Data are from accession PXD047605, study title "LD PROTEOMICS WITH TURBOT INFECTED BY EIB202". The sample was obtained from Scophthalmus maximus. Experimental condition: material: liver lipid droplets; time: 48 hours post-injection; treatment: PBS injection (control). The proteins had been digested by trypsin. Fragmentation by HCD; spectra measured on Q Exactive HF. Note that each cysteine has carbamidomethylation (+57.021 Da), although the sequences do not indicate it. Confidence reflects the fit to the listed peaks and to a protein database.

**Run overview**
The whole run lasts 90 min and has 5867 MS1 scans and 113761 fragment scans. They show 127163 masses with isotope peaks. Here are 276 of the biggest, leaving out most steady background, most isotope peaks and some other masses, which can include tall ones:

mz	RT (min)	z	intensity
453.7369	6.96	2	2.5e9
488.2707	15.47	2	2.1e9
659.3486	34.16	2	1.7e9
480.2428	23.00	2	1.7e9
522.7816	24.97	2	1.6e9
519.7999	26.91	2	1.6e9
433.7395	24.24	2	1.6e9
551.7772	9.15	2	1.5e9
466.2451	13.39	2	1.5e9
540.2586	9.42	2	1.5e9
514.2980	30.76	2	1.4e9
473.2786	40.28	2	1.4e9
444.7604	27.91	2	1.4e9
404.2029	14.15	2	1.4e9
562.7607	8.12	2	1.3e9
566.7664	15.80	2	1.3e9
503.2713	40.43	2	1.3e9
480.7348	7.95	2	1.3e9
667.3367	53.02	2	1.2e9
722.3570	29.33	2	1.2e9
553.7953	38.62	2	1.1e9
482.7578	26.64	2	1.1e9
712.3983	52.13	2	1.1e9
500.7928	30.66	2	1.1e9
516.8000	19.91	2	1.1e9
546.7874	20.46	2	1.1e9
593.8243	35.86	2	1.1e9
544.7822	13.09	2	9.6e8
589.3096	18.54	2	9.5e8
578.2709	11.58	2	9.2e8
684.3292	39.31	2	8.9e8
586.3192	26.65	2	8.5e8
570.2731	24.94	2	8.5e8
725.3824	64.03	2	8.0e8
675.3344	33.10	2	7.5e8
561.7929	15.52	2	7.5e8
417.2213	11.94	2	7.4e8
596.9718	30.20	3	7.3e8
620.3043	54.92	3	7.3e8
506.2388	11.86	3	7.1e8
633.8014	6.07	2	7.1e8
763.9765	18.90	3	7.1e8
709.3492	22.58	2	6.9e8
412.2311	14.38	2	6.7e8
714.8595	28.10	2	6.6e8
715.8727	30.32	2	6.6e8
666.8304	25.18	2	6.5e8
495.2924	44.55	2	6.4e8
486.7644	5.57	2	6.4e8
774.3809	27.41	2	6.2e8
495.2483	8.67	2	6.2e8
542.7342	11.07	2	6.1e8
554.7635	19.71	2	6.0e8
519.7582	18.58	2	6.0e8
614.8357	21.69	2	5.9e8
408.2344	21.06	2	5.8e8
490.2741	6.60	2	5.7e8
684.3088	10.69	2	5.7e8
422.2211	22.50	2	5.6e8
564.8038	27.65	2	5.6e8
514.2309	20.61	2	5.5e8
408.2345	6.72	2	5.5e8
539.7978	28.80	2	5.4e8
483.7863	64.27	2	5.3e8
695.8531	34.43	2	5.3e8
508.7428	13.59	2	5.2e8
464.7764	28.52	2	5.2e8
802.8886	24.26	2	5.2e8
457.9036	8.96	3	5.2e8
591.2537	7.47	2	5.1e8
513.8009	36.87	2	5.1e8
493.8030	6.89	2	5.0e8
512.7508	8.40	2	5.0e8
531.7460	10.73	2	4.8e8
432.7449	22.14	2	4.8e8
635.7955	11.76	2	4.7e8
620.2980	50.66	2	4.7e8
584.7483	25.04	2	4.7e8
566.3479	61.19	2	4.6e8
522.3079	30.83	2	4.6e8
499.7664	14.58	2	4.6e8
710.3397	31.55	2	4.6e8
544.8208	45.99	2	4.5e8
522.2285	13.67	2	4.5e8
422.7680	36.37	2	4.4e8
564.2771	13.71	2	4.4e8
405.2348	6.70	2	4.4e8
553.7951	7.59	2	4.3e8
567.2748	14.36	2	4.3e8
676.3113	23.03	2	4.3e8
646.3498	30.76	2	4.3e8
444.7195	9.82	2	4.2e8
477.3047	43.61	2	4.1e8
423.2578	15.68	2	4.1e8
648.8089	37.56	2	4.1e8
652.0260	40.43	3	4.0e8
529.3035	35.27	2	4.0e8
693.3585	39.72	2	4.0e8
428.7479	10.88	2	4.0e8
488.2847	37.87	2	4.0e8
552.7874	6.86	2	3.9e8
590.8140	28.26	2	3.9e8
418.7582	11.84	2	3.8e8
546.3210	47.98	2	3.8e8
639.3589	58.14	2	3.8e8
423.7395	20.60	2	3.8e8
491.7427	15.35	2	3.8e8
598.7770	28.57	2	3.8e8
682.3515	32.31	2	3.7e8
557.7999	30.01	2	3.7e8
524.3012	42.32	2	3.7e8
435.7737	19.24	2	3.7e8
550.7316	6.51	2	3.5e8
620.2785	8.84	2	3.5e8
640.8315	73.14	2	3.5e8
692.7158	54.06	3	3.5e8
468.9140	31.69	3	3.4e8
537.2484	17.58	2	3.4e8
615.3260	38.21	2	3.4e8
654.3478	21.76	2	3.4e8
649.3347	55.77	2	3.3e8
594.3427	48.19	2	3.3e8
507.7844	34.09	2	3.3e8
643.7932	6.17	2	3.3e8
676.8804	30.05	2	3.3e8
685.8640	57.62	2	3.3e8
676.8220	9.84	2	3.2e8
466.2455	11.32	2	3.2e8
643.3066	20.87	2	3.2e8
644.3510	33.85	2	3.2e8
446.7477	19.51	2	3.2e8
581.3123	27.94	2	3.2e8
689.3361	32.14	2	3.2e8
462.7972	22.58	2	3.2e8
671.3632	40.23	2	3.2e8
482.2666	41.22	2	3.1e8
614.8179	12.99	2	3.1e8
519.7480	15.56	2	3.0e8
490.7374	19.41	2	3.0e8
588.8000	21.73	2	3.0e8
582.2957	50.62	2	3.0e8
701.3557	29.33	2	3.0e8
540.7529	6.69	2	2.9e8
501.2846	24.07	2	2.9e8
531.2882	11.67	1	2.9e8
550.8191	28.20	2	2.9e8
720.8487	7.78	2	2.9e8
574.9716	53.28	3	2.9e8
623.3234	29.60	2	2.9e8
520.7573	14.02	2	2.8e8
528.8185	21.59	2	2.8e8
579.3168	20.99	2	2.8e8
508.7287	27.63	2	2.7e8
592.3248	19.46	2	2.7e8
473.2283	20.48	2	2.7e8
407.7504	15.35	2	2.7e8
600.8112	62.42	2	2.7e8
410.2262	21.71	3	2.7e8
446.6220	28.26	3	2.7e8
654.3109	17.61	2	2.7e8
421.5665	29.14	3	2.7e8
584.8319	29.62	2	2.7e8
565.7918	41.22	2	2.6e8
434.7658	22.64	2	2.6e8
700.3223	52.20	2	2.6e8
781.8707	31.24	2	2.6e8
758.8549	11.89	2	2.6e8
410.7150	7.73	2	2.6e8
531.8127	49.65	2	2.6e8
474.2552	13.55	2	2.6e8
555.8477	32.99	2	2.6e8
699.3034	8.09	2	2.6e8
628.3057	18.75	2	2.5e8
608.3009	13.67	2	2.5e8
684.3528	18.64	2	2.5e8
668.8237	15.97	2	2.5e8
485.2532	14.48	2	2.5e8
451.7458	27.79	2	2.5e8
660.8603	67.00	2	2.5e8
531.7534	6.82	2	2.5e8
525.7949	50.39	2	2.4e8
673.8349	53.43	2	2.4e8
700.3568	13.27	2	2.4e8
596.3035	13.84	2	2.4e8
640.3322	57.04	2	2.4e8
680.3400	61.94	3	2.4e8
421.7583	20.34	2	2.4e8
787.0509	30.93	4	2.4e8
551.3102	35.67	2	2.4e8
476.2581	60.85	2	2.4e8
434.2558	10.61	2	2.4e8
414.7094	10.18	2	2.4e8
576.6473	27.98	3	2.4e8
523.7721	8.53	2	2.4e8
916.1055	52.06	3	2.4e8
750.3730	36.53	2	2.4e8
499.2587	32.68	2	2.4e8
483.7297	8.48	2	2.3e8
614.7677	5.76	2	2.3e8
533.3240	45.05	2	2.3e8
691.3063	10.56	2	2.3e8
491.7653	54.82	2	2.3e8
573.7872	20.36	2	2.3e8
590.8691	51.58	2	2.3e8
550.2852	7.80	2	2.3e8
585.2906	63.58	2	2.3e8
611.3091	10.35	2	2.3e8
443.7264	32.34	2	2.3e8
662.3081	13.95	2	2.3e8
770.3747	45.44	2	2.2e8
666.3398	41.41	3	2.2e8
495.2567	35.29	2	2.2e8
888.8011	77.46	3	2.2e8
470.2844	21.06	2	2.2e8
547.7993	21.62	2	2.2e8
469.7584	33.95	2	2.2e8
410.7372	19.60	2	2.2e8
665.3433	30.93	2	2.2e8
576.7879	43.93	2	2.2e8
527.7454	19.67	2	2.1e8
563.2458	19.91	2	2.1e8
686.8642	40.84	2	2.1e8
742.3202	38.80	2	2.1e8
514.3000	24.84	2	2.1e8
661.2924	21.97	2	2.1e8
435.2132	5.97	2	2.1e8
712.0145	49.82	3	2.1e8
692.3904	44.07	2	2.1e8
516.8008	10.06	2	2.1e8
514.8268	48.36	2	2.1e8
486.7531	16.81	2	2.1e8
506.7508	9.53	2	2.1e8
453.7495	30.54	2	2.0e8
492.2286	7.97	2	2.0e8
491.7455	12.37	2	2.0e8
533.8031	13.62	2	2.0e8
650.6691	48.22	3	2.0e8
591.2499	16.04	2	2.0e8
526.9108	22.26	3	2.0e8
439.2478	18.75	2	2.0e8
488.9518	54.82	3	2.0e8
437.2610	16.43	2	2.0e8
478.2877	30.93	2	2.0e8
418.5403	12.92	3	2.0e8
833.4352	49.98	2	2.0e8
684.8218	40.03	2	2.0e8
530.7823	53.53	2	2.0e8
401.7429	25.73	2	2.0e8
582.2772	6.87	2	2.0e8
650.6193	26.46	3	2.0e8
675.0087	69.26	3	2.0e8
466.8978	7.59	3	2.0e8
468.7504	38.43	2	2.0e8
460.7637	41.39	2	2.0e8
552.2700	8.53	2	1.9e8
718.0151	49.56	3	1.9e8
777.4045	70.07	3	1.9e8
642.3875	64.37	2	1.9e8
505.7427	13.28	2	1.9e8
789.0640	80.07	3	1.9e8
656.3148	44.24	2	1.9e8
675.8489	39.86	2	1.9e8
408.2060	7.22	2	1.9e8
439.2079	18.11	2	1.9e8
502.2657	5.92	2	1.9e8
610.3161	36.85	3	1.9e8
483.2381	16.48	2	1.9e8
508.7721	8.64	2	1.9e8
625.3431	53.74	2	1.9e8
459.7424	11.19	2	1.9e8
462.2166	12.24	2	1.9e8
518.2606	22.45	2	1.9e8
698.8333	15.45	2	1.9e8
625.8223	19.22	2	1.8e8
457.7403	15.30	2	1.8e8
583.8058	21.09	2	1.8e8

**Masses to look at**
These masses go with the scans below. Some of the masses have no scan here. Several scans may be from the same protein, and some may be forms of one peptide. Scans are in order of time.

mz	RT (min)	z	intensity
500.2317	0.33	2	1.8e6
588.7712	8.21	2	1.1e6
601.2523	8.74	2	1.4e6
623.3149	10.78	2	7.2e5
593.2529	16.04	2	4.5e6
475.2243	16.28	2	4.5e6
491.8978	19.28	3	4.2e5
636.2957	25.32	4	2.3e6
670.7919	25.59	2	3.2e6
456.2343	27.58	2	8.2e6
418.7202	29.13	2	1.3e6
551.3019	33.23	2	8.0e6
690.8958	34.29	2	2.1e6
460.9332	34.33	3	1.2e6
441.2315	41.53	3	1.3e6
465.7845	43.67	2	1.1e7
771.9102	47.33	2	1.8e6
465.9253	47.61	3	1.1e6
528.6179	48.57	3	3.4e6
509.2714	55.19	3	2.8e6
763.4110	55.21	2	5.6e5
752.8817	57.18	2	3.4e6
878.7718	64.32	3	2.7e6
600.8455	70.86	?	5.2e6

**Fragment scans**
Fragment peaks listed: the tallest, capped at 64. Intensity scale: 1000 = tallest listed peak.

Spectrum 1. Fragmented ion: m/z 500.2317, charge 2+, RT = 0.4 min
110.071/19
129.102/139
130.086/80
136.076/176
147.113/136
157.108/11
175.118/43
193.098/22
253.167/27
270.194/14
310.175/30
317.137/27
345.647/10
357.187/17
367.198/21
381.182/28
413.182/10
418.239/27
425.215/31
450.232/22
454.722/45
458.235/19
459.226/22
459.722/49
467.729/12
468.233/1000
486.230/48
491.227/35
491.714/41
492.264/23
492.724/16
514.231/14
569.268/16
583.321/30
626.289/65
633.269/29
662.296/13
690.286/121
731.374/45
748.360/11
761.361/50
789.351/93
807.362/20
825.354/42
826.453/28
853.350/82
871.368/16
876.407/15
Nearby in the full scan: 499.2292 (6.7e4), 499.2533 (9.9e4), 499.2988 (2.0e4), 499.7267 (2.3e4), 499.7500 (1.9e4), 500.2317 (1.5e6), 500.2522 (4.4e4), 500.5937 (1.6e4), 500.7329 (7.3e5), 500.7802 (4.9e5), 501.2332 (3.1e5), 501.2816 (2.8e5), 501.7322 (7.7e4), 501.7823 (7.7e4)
Likeliest peptide: RAEEM(ox)GYK [0.99]
Assigned peaks:
y_1-H2O 129.102
y_1-NH3 130.086
Imm-Y 136.076
y_1 147.113
y_2 310.175
b_5++ 317.137
b_6++ 345.647
b_3 357.187
y_3 367.198
y_4-CH4SO 450.232
a_4 458.235
precursor-CH4SO++ 468.233
b_4 486.230
precursor-H2O++ 491.227
precursor-NH3++ 491.714
y_4 514.231
b_5-CH4SO 569.268
b_6-CH4SO 626.289
b_5 633.269
a_6 662.296
b_6 690.286
b_7-CH4SO 789.351
y_7-H2O 825.354
b_7 853.350

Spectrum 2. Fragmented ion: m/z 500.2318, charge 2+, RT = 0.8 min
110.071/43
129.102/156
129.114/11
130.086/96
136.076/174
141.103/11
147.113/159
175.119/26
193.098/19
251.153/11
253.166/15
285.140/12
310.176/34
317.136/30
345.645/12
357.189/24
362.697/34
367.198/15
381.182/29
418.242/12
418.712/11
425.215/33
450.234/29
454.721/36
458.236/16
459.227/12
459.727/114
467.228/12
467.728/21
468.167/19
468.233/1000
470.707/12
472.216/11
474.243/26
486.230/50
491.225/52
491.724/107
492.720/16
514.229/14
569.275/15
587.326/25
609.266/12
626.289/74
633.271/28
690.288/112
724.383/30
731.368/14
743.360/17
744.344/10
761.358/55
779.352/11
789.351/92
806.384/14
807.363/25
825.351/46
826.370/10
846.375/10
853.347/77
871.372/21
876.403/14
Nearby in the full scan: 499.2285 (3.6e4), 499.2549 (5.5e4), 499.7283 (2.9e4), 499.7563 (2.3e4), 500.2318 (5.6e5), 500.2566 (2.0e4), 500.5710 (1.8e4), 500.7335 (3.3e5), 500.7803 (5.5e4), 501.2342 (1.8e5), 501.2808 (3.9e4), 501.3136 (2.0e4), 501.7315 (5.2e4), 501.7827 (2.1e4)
Same precursor as scan 1 and at about the same time. Recurring here: scan 1's b_5++, b_6, b_6++, b_7, y_1, y_2, y_3 and y_4.
Likeliest peptide: RAEEM(ox)GYK [0.99]
Assigned peaks:
y_1-H2O 129.102
a_1 129.114
y_1-NH3 130.086
Imm-Y 136.076
y_1 147.113
y_2 310.176
b_5++ 317.136
b_6++ 345.645
b_3 357.189
y_3 367.198
y_4-CH4SO 450.234
a_4 458.236
precursor-CH4SO++ 468.233
b_4 486.230
precursor-H2O++ 491.225
precursor-NH3++ 491.724
y_4 514.229
b_6-CH4SO 626.289
b_5 633.271
b_6 690.288
y_7-CH4SO 779.352
b_7-CH4SO 789.351
y_7-H2O 825.351
b_7 853.347

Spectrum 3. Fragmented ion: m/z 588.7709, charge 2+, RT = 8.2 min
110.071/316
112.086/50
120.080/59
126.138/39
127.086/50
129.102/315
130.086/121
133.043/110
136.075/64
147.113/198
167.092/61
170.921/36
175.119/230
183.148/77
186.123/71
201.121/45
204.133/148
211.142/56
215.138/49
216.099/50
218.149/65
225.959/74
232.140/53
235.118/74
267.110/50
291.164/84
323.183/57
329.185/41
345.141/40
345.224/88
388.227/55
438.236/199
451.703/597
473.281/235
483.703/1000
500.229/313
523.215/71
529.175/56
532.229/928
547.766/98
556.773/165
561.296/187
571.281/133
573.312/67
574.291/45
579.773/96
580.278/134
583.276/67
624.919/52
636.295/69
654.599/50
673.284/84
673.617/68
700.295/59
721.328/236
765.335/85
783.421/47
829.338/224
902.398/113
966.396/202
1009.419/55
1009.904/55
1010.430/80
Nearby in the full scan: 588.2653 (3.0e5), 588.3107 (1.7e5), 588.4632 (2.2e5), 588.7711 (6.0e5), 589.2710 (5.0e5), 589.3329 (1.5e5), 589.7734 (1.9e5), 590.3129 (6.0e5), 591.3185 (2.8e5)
Likeliest peptide: LPHEM(ox)DFSGK [0.99]
Assigned peaks:
Imm-H 110.071
Imm-F 120.080
y_1-H2O 129.102
y_1-NH3 130.086
y_1 147.113
a_2 183.148
y_2-H2O 186.123
y_2 204.133
b_2 211.142
int PH 235.118
int HE 267.110
y_3 291.164
y_4 438.236
y_8-CH4SO++ 451.703
y_8++ 483.703
y_9-CH4SO++ 500.229
y_9++ 532.229
precursor-CH4SO++ 556.773
y_6-CH4SO 636.295
y_6 700.295
y_7-CH4SO 765.335
y_7 829.338
y_8-CH4SO 902.398
y_8 966.396

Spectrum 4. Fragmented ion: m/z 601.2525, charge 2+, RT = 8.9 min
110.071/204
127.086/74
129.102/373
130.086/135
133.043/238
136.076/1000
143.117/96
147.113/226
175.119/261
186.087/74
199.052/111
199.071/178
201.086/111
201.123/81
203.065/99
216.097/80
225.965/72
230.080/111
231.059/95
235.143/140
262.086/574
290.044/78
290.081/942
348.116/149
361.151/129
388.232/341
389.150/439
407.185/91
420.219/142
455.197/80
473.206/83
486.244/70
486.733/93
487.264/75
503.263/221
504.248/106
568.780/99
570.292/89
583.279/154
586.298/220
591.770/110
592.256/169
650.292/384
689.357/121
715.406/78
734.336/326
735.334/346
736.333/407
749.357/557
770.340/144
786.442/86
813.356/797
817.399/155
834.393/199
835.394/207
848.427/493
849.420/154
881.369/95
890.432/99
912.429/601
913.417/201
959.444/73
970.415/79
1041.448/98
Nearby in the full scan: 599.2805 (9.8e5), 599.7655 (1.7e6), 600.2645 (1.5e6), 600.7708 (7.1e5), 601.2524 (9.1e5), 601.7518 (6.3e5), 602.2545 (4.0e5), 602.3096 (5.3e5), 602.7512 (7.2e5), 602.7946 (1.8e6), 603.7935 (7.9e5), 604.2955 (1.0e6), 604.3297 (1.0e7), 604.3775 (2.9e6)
Likeliest peptide: CEVYM(ox)DGGVR [0.99]
Assigned peaks:
a_1 133.043
Imm-Y 136.076
y_1 175.119
a_2 262.086
b_2 290.081
a_3 361.151
y_4 388.232
b_3 389.150
y_7++ 407.185
y_5 503.263
y_6-CH4SO 586.298
precursor-H2O++ 592.256
y_6 650.292
y_7-CH4SO 749.357
y_7 813.356
y_8-CH4SO 848.427
y_8 912.429
y_9 1041.448

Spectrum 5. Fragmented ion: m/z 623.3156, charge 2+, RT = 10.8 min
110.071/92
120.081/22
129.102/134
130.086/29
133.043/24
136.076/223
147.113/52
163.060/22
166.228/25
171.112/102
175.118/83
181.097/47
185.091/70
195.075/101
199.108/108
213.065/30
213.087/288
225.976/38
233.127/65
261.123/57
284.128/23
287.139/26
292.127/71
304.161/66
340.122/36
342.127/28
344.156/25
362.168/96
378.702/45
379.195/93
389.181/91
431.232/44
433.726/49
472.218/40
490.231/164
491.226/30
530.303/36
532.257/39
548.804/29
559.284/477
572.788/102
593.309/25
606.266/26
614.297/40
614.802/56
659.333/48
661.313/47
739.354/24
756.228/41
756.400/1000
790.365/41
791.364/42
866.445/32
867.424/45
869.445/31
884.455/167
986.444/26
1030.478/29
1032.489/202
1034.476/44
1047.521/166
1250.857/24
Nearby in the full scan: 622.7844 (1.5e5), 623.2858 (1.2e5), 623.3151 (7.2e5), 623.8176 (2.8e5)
Likeliest peptide: TPYQPEVAQGR [0.99]
Assigned peaks:
Imm-Y 136.076
a_2 171.112
y_1 175.118
b_2-H2O 181.097
b_2 199.108
int PY-CO 233.127
int PY 261.123
int YQ 292.127
b_3-H2O 344.156
b_3 362.168
y_7++ 378.702
int PYQ 389.181
y_4 431.232
y_8-H2O++ 433.726
b_4-H2O 472.218
b_4 490.231
y_5 530.303
y_10++ 572.788
precursor-NH3++ 614.802
y_7 756.400
y_8-H2O 866.445
y_8-NH3 867.424
y_8 884.455
y_9-NH3 1030.478
y_9 1047.521

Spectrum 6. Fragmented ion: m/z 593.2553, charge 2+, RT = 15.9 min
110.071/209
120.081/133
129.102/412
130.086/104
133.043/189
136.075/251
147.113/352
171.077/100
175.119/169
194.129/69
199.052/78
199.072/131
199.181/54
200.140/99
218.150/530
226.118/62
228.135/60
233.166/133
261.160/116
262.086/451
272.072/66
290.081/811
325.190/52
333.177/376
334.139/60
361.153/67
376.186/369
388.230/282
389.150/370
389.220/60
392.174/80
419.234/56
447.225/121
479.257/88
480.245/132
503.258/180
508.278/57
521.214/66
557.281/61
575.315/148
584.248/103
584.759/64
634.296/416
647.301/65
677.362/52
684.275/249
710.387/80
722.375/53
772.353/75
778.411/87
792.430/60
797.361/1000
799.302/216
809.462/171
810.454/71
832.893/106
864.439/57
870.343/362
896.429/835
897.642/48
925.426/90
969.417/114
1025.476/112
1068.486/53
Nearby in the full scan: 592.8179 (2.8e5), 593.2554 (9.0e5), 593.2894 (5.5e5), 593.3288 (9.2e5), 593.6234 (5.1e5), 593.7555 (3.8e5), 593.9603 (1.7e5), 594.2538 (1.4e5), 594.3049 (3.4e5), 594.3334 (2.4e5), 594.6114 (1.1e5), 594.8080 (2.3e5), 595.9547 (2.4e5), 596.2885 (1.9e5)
Against scan 4, this peptide measures about 15.99 Da lighter. The peaks in common include that scan's b_2, b_3, y_1, y_4 and y_5. Moved by the same mass: scan 4's y_6 to 634.296, y_7 to 797.361, y_8 to 896.429, y_9 to 1025.476.
Likeliest peptide: CEVYMDGGVR [0.99]
Assigned peaks:
a_1 133.043
Imm-Y 136.075
y_1 175.119
a_2 262.086
b_2-H2O 272.072
b_2 290.081
a_3 361.153
y_4 388.230
b_3 389.150
y_5 503.258
precursor-H2O++ 584.248
y_6 634.296
y_7 797.361
y_8 896.429
y_9 1025.476
Apparently also in the isolation window: INEKPQVVADYECGR/3 at m/z 593.29, with b_2 228.135, y_3 392.174, y_4 521.214, y_5 684.275, b_6 710.387, y_6 799.302, y_7 870.343

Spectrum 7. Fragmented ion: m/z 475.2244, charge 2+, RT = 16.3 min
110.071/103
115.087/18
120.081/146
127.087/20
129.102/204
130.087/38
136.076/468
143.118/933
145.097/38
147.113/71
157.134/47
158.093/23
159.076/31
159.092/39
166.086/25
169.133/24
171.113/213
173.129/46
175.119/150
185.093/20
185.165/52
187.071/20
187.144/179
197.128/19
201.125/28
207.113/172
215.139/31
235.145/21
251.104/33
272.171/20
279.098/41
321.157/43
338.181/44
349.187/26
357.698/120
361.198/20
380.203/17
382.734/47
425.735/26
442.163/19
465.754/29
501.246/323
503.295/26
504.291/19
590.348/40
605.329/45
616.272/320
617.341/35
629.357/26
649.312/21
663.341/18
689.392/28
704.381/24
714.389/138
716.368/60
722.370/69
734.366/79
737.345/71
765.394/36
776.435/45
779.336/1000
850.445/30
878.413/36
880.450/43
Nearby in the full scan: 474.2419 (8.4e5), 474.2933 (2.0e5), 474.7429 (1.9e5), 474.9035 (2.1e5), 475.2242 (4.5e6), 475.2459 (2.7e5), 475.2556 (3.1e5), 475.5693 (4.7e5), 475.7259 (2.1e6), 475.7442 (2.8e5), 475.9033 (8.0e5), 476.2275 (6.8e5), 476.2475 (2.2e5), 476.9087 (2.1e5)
Likeliest peptide: AVYDYYR [0.99]
Assigned peaks:
Imm-Y 136.076
a_2 143.118
y_1-NH3 158.093
b_2 171.113
y_1 175.119
int YD-CO 251.104
int YD 279.098
y_2-NH3 321.157
y_2 338.181
int YDY 442.163
y_3 501.246
y_4 616.272
y_5 779.336
y_6 878.413

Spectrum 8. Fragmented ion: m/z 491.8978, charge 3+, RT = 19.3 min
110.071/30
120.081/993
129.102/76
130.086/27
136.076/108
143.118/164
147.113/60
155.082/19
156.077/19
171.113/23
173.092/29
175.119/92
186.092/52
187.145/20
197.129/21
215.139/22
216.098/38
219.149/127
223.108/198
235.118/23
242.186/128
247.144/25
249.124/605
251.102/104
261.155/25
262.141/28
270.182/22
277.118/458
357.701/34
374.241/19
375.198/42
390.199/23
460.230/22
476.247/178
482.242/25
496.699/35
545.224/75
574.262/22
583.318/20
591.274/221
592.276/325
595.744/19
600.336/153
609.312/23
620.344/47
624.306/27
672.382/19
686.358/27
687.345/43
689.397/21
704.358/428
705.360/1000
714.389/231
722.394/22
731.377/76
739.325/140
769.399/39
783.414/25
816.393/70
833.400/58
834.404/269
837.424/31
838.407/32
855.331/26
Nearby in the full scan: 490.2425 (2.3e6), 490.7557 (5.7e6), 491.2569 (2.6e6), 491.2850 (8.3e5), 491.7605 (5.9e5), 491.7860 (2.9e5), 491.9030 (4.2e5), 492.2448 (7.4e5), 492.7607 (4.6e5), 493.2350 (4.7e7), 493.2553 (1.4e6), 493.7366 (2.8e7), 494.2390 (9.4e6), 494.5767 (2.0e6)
Likeliest peptide: AVITPHEFDECR [0.70]
Assigned peaks:
Imm-H 110.071
Imm-F 120.081
a_2 143.118
b_2 171.113
y_1 175.119
y_7++ 496.699
y_8++ 545.224
y_9++ 595.744
y_6 855.331
Apparently also in the isolation window: FELDTAER/2 at m/z 490.74, with b_2 277.118, y_3 375.198, b_3 390.199, y_4 476.247, y_5 591.274, y_6 704.358, y_7 833.400

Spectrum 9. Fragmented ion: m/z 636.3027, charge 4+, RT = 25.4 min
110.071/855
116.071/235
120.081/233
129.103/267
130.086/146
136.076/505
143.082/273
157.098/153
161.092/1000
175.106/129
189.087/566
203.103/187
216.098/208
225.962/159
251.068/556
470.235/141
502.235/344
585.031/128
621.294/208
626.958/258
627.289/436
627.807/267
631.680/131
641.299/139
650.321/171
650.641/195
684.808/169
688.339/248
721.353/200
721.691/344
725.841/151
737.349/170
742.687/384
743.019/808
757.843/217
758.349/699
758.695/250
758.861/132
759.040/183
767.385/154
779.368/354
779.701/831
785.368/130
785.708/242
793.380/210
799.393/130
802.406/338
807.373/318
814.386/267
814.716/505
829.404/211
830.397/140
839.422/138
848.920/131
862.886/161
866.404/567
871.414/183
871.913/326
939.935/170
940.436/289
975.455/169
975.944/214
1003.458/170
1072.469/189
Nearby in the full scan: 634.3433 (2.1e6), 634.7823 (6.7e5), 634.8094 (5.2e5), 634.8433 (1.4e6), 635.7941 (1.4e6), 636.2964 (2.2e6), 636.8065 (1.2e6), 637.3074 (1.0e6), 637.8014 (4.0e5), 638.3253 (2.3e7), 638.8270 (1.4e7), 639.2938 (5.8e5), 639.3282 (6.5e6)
Likeliest peptide: TSQYLAHQVFNSYHSETNIM(ox)R [0.99]
Assigned peaks:
Imm-H 110.071
Imm-F 120.081
Imm-Y 136.076
a_2 161.092
b_2 189.087
int SQ 216.098
y_8-CH4SO++ 470.235
y_8++ 502.235
y_15+++ 626.958
y_10++ 627.289
y_5 650.321
y_16+++ 650.641
y_17+++ 688.339
y_12-CH4SO++ 725.841
y_18+++ 742.687
y_18+++ iso1 743.019
y_12++ 757.843
y_6 779.368
y_19+++ 785.368
y_19+++ iso1 785.708
y_7-CH4SO 802.406
y_13++ 807.373
y_20+++ 814.386
y_20+++ iso1 814.716
b_14-NH3++ 830.397
y_14-NH3++ 862.886
y_7 866.404
y_14++ 871.414
y_14++ iso1 871.913
y_15++ 939.935
y_15++ iso1 940.436
y_16++ 975.455
y_8 1003.458

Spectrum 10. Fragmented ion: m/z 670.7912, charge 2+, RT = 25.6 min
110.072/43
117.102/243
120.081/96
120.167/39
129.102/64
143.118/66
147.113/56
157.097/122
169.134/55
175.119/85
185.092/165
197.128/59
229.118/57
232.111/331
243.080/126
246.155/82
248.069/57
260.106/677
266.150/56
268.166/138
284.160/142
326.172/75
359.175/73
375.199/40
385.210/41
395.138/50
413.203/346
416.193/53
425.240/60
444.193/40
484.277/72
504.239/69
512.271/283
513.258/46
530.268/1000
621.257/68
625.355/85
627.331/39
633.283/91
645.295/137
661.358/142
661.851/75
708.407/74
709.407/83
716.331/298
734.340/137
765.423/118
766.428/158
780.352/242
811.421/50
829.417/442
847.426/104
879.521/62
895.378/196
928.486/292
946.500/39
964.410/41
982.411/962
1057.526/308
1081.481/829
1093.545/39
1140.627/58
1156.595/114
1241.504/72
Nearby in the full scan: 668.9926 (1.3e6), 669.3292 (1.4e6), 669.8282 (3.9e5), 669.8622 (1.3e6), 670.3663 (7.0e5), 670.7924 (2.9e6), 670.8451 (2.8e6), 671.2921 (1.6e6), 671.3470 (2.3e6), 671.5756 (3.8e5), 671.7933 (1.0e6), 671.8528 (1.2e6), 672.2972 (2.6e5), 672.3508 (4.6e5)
Likeliest peptide: VCVSDFEEEAR [0.99]
Assigned peaks:
Imm-F 120.081
y_1 175.119
a_2 232.111
y_2 246.155
b_2 260.106
b_3 359.175
y_3 375.199
y_4 504.239
y_10++ 621.257
y_5 633.283
y_6 780.352
y_7 895.378
y_8 982.411
y_9 1081.481
y_10 1241.504
Apparently also in the isolation window: SPVEVLADPGSNR/2 at m/z 670.85, with b_2 185.092, b_3 284.160, b_4 413.203, b_5 512.271, y_5 530.268, b_6 625.355, y_6 645.295, y_7 716.331, b_8 811.421, y_8 829.417, y_9 928.486, y_10 1057.526, y_11 1156.595

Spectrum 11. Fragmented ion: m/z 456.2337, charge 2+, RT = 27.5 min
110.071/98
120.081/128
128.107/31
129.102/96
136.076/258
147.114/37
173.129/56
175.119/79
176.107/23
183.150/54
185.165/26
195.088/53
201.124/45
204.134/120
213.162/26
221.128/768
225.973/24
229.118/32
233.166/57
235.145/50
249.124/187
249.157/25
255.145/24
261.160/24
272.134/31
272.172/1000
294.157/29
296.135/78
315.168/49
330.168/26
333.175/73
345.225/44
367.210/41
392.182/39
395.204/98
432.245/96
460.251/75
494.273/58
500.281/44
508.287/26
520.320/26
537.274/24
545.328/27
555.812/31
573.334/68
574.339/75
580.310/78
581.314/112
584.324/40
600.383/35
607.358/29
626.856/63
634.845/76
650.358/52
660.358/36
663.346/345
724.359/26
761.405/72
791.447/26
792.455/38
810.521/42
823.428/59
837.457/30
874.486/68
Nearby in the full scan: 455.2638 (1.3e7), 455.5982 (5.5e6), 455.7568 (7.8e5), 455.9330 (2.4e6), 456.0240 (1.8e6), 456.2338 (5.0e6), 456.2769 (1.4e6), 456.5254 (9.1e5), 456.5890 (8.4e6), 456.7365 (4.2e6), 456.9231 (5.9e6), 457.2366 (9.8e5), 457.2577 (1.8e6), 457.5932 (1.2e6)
Likeliest peptide: TFYIDPR [0.85]
Assigned peaks:
Imm-F 120.081
Imm-Y 136.076
y_1 175.119
int ID-CO 201.124
a_2 221.128
int ID 229.118
b_2 249.124
y_2-NH3 255.145
y_2 272.172
int YID 392.182
y_4 500.281
y_5 663.346
Apparently also in the isolation window: KPEGPAPIIDAVR/3 at m/z 454.93, with y_3 345.225, y_4 460.251, y_5 573.334, b_6 580.310

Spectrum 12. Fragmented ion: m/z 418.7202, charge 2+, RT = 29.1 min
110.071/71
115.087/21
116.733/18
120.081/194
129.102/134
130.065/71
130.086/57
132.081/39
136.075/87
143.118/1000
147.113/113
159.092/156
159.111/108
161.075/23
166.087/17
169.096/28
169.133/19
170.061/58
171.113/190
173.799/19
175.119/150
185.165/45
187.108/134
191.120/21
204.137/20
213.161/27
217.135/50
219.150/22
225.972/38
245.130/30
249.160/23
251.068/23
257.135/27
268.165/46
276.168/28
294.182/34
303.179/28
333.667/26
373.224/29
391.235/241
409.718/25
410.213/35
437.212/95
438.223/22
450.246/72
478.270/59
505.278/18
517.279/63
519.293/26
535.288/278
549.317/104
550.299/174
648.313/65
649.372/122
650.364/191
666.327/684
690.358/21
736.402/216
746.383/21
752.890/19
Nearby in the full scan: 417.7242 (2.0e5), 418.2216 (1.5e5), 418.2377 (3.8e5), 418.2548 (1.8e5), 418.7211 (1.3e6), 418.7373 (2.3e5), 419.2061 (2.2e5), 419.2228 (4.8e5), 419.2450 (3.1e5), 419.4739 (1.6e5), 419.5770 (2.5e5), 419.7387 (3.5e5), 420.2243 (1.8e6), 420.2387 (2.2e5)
Likeliest peptide: GIMGSPFK [0.99]
Assigned peaks:
Imm-F 120.081
y_1-H2O 129.102
y_1-NH3 130.086
a_2 143.118
y_1 147.113
b_2 171.113
int PF-CO 217.135
int PF 245.130
y_2 294.182
y_6++ 333.667
y_3-H2O 373.224
y_3 391.235
precursor-H2O++ 409.718
y_4 478.270
y_5-H2O 517.279
y_5 535.288
y_6-H2O 648.313
y_6 666.327

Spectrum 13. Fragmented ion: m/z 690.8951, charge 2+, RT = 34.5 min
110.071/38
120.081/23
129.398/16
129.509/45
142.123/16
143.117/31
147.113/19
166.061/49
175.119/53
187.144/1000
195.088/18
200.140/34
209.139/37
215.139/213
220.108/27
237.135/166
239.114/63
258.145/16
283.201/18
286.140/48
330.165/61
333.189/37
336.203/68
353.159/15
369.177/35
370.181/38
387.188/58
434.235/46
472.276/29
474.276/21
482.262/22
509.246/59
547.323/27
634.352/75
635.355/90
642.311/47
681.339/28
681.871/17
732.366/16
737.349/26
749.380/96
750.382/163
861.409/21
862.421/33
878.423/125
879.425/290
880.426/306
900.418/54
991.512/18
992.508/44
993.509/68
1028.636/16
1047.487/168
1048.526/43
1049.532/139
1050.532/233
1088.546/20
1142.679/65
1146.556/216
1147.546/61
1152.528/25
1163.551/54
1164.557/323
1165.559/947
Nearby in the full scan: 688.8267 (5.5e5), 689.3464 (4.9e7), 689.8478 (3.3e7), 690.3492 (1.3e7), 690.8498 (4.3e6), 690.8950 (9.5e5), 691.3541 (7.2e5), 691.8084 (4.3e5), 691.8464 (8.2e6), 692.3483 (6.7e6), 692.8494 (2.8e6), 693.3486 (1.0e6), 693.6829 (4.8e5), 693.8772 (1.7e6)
Likeliest peptide: THNATLILAEGLK [0.90]
Assigned peaks:
Imm-H 110.071
y_1 147.113
b_2 239.114
b_3 353.159
y_10 1028.636
y_11 1142.679
Apparently also in the isolation window: TIDGLEDSLTSAR/2 at m/z 689.34, with y_1 175.119, b_2 215.139, b_3 330.165, y_3 333.189, b_4 387.188, y_4 434.235, y_5 547.323, y_6 634.352, y_7 749.380, y_8 878.423, y_9 991.512, y_10 1048.526, y_11 1163.551

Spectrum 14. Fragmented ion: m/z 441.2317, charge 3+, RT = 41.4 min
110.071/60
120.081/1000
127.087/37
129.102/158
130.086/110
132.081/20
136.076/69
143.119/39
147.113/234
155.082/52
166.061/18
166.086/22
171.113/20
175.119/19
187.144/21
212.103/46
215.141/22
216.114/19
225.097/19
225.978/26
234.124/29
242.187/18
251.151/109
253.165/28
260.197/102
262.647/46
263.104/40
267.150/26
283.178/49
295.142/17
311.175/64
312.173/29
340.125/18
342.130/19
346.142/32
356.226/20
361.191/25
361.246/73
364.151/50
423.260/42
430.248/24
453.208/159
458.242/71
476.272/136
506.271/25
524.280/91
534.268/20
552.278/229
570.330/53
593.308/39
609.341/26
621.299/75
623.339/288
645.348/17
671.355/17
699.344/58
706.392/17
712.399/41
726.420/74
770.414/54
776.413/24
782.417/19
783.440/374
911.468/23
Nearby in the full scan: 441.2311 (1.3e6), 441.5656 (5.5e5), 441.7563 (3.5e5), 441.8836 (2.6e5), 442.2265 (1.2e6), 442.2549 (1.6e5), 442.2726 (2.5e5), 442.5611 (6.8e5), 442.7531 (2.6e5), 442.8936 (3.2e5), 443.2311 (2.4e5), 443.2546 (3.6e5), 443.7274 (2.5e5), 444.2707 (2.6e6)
Likeliest peptide: LHSDVFFDTLK [0.99]
Assigned peaks:
Imm-H 110.071
Imm-F 120.081
y_1-H2O 129.102
y_1-NH3 130.086
y_1 147.113
int TL-CO 187.144
int TL 215.141
int HS 225.097
y_2-H2O 242.187
b_2 251.151
y_2 260.197
int FD 263.104
int FF-CO 267.150
int FF 295.142
y_5++ 312.173
int HSD 340.125
int FDT-H2O 346.142
y_3 361.246
int FDT 364.151
b_4 453.208
y_4 476.272
a_5 524.280
b_5-H2O 534.268
b_5 552.278
y_5 623.339
a_6 671.355
b_6 699.344
y_6 770.414

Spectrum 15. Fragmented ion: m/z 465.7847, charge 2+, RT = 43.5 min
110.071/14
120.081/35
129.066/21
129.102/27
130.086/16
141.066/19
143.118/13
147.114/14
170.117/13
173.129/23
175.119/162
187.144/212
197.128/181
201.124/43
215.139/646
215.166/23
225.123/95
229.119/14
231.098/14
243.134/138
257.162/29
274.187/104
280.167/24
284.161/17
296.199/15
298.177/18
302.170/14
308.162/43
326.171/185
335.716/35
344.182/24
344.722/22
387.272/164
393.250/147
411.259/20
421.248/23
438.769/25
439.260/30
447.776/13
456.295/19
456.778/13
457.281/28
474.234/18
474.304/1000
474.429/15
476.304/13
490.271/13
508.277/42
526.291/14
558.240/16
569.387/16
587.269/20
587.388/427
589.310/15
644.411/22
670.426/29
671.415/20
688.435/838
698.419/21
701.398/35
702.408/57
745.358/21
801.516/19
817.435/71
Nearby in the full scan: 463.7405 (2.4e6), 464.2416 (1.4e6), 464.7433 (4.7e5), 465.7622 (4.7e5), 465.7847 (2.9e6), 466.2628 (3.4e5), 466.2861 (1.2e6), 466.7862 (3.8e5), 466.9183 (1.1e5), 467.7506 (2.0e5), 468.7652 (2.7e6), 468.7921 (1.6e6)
Likeliest peptide: ELTLSLVR [0.99]
Assigned peaks:
int LS-CO 173.129
y_1 175.119
int LS 201.124
a_2 215.139
b_2-H2O 225.123
b_2 243.134
y_2-NH3 257.162
y_2 274.187
int TLS-H2O 284.161
int TLS 302.170
b_3-H2O 326.171
y_6-H2O++ 335.716
b_3 344.182
y_6++ 344.722
y_3 387.272
b_4-H2O 439.260
y_4-H2O 456.295
precursor-H2O++ 456.778
y_4-NH3 457.281
y_4 474.304
b_5-H2O 526.291
y_5 587.388
y_6-H2O 670.426
y_6-NH3 671.415
y_6 688.435
y_7 801.516

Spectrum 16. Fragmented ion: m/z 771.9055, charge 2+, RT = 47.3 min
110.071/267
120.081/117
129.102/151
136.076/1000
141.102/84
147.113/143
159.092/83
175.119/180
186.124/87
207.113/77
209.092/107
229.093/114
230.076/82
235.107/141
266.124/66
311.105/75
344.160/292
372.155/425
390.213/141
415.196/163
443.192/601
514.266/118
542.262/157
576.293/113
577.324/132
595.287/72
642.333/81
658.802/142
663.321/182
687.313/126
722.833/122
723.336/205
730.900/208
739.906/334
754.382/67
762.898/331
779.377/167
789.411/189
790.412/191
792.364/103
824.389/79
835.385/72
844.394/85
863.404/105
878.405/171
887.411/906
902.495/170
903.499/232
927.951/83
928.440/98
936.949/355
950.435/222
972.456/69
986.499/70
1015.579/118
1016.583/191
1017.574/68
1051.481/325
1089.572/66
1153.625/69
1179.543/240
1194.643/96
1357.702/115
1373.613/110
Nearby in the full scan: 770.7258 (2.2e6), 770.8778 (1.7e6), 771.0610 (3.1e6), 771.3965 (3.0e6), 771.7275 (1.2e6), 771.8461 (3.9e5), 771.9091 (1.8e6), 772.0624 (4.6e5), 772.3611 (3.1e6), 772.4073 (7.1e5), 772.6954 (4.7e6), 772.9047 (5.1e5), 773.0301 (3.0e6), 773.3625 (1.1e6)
Likeliest peptide: EM(ox)LHLLGIESIDR isolated at M+1 [0.50]
Assigned peaks:
Imm-H 110.071
y_1 175.119
b_3-H2O 372.155
precursor-NH3++ 762.898
y_7 789.411
y_7 iso1 790.412
y_8 902.495
y_8 iso1 903.499
y_9 1015.579
y_9 iso1 1016.583

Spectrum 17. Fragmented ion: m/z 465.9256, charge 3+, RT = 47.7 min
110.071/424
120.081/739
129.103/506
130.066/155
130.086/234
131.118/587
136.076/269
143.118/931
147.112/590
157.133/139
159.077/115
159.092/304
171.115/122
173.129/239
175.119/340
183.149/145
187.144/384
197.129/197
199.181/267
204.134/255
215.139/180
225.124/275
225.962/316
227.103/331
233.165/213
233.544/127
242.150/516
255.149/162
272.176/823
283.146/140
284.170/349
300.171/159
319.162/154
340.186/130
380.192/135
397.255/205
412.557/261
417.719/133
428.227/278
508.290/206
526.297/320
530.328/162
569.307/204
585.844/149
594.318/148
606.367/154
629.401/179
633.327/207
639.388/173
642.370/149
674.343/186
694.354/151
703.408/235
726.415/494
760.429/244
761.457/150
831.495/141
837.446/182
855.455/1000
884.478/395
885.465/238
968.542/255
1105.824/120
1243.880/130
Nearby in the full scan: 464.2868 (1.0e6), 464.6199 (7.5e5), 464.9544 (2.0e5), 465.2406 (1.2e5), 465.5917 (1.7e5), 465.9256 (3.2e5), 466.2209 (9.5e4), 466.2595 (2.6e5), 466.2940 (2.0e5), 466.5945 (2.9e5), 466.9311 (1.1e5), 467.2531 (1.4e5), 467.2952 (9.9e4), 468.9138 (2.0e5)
Likeliest peptide: LQWIESIELHK [0.99]
Assigned peaks:
Imm-H 110.071
y_1-H2O 129.103
y_1-NH3 130.086
y_1 147.112
Imm-W 159.092
b_2-NH3 225.124
b_2 242.150
y_2 284.170
int ELH 380.192
y_3 397.255
b_3 428.227
y_4-H2O 508.290
y_4 526.297
y_9-NH3++ 569.307
y_10-NH3++ 633.327
y_5 639.388
y_6 726.415
y_7-H2O 837.446
y_7 855.455
y_8 968.542

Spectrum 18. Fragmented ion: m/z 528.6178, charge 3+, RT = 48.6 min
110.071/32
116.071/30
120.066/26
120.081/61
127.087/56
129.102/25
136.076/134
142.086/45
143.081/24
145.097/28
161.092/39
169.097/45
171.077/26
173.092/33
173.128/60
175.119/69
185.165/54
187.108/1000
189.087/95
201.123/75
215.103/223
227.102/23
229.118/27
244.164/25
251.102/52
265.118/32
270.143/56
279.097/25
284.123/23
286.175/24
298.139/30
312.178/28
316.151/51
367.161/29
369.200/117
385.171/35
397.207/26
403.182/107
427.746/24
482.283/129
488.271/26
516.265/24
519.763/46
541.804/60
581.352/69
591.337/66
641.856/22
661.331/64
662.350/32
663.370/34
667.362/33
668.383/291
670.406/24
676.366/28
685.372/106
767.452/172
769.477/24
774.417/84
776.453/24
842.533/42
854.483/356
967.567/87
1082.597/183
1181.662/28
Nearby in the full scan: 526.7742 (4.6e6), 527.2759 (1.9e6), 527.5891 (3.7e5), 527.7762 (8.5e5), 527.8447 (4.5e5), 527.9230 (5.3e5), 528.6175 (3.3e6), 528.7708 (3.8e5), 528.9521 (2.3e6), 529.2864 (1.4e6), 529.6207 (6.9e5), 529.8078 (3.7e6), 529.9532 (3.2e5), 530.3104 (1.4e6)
Likeliest peptide: DVSTVDLSVSVLGHR [0.99]
Assigned peaks:
Imm-H 110.071
int ST-CO 161.092
int ST-H2O 171.077
int TV-CO 173.128
y_1 175.119
a_2 187.108
int ST 189.087
int TV 201.123
b_2 215.103
int DL 229.118
b_3-H2O 284.123
int VSV 286.175
int TVD-H2O 298.139
y_2 312.178
int TVD 316.151
y_3 369.200
b_4-H2O 385.171
b_4 403.182
y_8++ 427.746
y_4 482.283
y_10++ 541.804
y_5 581.352
y_11++ 591.337
y_12++ 641.856
y_6 668.383
y_13-H2O++ 676.366
y_13++ 685.372
y_7 767.452
y_8 854.483
y_9 967.567
y_10 1082.597
y_11 1181.662

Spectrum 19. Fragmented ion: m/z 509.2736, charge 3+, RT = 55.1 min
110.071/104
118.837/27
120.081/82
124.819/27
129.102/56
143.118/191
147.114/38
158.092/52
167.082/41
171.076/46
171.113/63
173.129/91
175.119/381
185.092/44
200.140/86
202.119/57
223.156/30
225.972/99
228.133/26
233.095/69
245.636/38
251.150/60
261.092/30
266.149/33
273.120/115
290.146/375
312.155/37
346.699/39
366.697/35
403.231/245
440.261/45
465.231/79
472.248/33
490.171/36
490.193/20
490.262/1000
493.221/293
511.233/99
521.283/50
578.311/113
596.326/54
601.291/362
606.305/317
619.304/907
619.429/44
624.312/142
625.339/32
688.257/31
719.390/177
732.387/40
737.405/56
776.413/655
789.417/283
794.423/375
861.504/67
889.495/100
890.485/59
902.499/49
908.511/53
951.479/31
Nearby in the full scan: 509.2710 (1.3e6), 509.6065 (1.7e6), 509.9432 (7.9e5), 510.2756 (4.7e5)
Likeliest peptide: EMLHLLGIESIDR [0.99]
Assigned peaks:
Imm-H 110.071
int LG-CO 143.118
y_1-NH3 158.092
int LG 171.113
y_1 175.119
y_3++ 202.119
int LH-CO 223.156
a_2 233.095
y_4++ 245.636
int LH 251.150
b_2 261.092
y_2-NH3 273.120
y_2 290.146
y_6++ 366.697
y_3 403.231
y_4-H2O 472.248
y_4 490.262
b_4-H2O 493.221
b_4 511.233
a_5 596.326
y_5-H2O 601.291
b_5-H2O 606.305
y_5 619.304
b_5 624.312
b_6-H2O 719.390
y_6 732.387
b_6 737.405
b_7-H2O 776.413
y_7 789.417
b_7 794.423
b_8-H2O 889.495
y_8 902.499

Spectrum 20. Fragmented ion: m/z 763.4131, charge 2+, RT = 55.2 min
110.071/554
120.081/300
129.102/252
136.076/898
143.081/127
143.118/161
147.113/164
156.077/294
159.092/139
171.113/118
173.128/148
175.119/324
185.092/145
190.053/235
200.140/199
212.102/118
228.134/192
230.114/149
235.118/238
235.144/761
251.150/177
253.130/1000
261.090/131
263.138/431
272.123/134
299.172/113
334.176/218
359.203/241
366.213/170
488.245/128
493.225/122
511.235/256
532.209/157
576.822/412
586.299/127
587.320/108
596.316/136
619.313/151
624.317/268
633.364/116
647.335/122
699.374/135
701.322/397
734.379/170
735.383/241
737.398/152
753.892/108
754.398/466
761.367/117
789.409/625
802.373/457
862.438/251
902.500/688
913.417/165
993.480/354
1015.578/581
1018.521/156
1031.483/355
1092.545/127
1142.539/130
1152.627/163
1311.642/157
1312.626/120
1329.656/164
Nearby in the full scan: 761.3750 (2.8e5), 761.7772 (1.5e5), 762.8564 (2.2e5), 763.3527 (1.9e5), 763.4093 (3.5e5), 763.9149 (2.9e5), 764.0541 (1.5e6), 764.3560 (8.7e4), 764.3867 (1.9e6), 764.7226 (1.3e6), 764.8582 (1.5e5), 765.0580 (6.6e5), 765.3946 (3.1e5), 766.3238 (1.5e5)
The same neutral mass as scan 19, at another charge and at about the same time. The peaks in common include scan 19's b_2, b_4, b_5, b_6, y_1, y_5, y_7 and y_8.
Likeliest peptide: EMLHLLGIESIDR [0.90]
Assigned peaks:
Imm-H 110.071
y_1 175.119
b_2 261.090
b_4-H2O 493.225
b_4 511.235
y_10++ 576.822
y_5 619.313
b_5 624.317
y_11++ 633.364
b_6 737.398
precursor-H2O++ 754.398
y_7 789.409
y_8 902.500
y_9 1015.578
y_10 1152.627

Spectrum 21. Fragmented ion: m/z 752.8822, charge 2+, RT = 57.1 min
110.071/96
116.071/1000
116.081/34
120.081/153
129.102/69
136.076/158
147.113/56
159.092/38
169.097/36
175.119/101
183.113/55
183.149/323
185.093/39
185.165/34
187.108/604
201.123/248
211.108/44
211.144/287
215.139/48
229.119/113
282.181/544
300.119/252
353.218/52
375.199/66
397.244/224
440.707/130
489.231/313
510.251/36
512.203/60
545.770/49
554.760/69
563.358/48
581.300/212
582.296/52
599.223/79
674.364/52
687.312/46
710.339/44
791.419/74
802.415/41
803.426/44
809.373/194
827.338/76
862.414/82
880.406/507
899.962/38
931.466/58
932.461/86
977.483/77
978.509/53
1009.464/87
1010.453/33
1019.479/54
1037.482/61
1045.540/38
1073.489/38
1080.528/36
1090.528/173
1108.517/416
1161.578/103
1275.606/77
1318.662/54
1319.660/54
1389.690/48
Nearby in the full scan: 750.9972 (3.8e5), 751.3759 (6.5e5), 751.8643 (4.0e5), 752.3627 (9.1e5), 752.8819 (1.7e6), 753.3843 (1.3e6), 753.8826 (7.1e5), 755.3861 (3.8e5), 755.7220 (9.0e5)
Likeliest peptide: EVPSDPDSPLAPIAP [0.85]
Assigned peaks:
y_1 116.071
y_2-H2O 169.097
y_2 187.108
a_2 201.123
b_2-H2O 211.108
b_2 229.119
y_3-H2O 282.181
int PSD 300.119
int APIA 353.218
y_4 397.244
int PLAPIA 563.358
b_8 827.338
b_10 1037.482
a_11 1080.528
b_11 1108.517
y_12-H2O 1161.578
b_13 1318.662
b_13 iso1 1319.660
b_14 1389.690

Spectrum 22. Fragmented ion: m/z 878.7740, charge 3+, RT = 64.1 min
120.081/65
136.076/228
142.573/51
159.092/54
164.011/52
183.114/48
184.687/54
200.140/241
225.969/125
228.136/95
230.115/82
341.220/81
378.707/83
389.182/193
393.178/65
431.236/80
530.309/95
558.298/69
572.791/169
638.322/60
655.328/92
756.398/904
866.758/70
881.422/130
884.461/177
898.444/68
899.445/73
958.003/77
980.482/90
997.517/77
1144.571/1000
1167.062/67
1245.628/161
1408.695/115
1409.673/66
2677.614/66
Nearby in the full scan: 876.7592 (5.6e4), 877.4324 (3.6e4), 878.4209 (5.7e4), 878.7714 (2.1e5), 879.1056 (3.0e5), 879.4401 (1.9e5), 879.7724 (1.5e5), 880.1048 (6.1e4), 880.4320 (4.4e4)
Against scan 5, the neutral mass is about 1388.68 Da heavier. Recurring here: that scan's y_4, y_5, y_7, y_7++, y_8 and y_10++.
Likeliest peptide: NLLENAGWVTQYTPYQPEVAQGR [0.99]
Assigned peaks:
Imm-Y 136.076
Imm-W 159.092
a_2 200.140
b_2 228.136
int TQ 230.115
b_3 341.220
y_7++ 378.707
int PYQ 389.182
int TQY 393.178
y_4 431.236
y_5 530.309
y_10++ 572.791
b_6-NH3 638.322
y_7 756.398
b_8-NH3 881.422
y_8 884.461
b_8 898.444
b_8 iso1 899.445
b_9-NH3 980.482
b_9 997.517
y_10 1144.571
y_11 1245.628
y_12 1408.695

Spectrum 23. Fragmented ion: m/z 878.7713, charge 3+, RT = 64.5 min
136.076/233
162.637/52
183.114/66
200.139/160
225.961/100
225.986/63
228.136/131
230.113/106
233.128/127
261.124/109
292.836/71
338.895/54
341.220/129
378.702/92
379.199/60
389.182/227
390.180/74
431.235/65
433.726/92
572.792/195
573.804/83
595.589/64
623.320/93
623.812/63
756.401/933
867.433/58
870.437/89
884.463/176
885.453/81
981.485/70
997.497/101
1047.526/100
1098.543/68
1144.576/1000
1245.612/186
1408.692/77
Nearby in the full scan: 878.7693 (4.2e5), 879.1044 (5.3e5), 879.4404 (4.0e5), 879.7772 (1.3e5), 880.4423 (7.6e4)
Same precursor as scan 22 and at about the same time. The peaks in common include that scan's y_4, y_7, y_7++, y_8, y_10, y_10++, y_11 and y_12.
Likeliest peptide: NLLENAGWVTQYTPYQPEVAQGR [0.99]
Assigned peaks:
Imm-Y 136.076
a_2 200.139
b_2 228.136
int TQ 230.113
int PY-CO 233.128
int PY 261.124
b_3 341.220
y_7++ 378.702
int PYQ 389.182
y_4 431.235
y_8-H2O++ 433.726
y_10++ 572.792
y_11++ 623.320
y_7 756.401
y_8-NH3 867.433
y_8 884.463
y_17-H2O++ 981.485
b_9 997.497
y_9 1047.526
b_10 1098.543
y_10 1144.576
y_11 1245.612
y_12 1408.692

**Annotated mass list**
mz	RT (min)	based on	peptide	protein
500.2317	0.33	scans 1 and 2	RAEEM(ox)GYK	hao1
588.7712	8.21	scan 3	LPHEM(ox)DFSGK	gldc
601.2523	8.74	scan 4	CEVYM(ox)DGGVR	hao1
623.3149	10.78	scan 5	TPYQPEVAQGR	gldc
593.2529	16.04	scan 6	CEVYMDGGVR	hao1
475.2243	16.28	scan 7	AVYDYYR	hao1
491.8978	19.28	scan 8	AVITPHEFDECR (uncertain)	CERT1, if the peptide is right
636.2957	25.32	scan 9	TSQYLAHQVFNSYHSETNIM(ox)R	gldc
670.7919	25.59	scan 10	VCVSDFEEEAR	hao1
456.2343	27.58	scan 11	TFYIDPR	gldc
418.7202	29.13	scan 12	GIMGSPFK	gldc
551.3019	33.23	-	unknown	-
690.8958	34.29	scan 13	THNATLILAEGLK	gldc
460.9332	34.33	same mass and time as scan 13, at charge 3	THNATLILAEGLK	gldc
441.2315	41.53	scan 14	LHSDVFFDTLK	gldc
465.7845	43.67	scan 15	ELTLSLVR	hao1
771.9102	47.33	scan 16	EM(ox)LHLLGIESIDR isolated at M+1 (uncertain)	gldc, if the peptide is right
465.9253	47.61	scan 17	LQWIESIELHK	CERT1
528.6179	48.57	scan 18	DVSTVDLSVSVLGHR	hao1
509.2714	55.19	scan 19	EMLHLLGIESIDR	gldc
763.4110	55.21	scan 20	EMLHLLGIESIDR	gldc
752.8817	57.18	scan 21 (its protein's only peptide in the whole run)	EVPSDPDSPLAPIAP	Ig-like domain-containing protein (A0A6A4S5L2) (rests on one peptide)
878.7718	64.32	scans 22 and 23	NLLENAGWVTQYTPYQPEVAQGR	gldc
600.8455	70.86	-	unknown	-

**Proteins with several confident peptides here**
- Scans 1, 2, 4, 6, 7, 10, 15 and 18: 6 peptides of (S)-2-hydroxy-acid oxidase (hao1, A0A8D3AX35). These scans cover residues 6-16, 22-28, 56-70, 143-158 and 290-299 of its 373 residues.
- Scans 3, 5, 9, 11, 12, 13, 14, 19, 20, 22 and 23: 9 peptides of Glycine cleavage system P protein (gldc, A0A6A4SPW0). These scans cover residues 92-104, 165-187, 233-239, 263-272, 426-438, 444-454, 522-529 and 531-551 of its 1034 residues. Scan 16 may belong here too.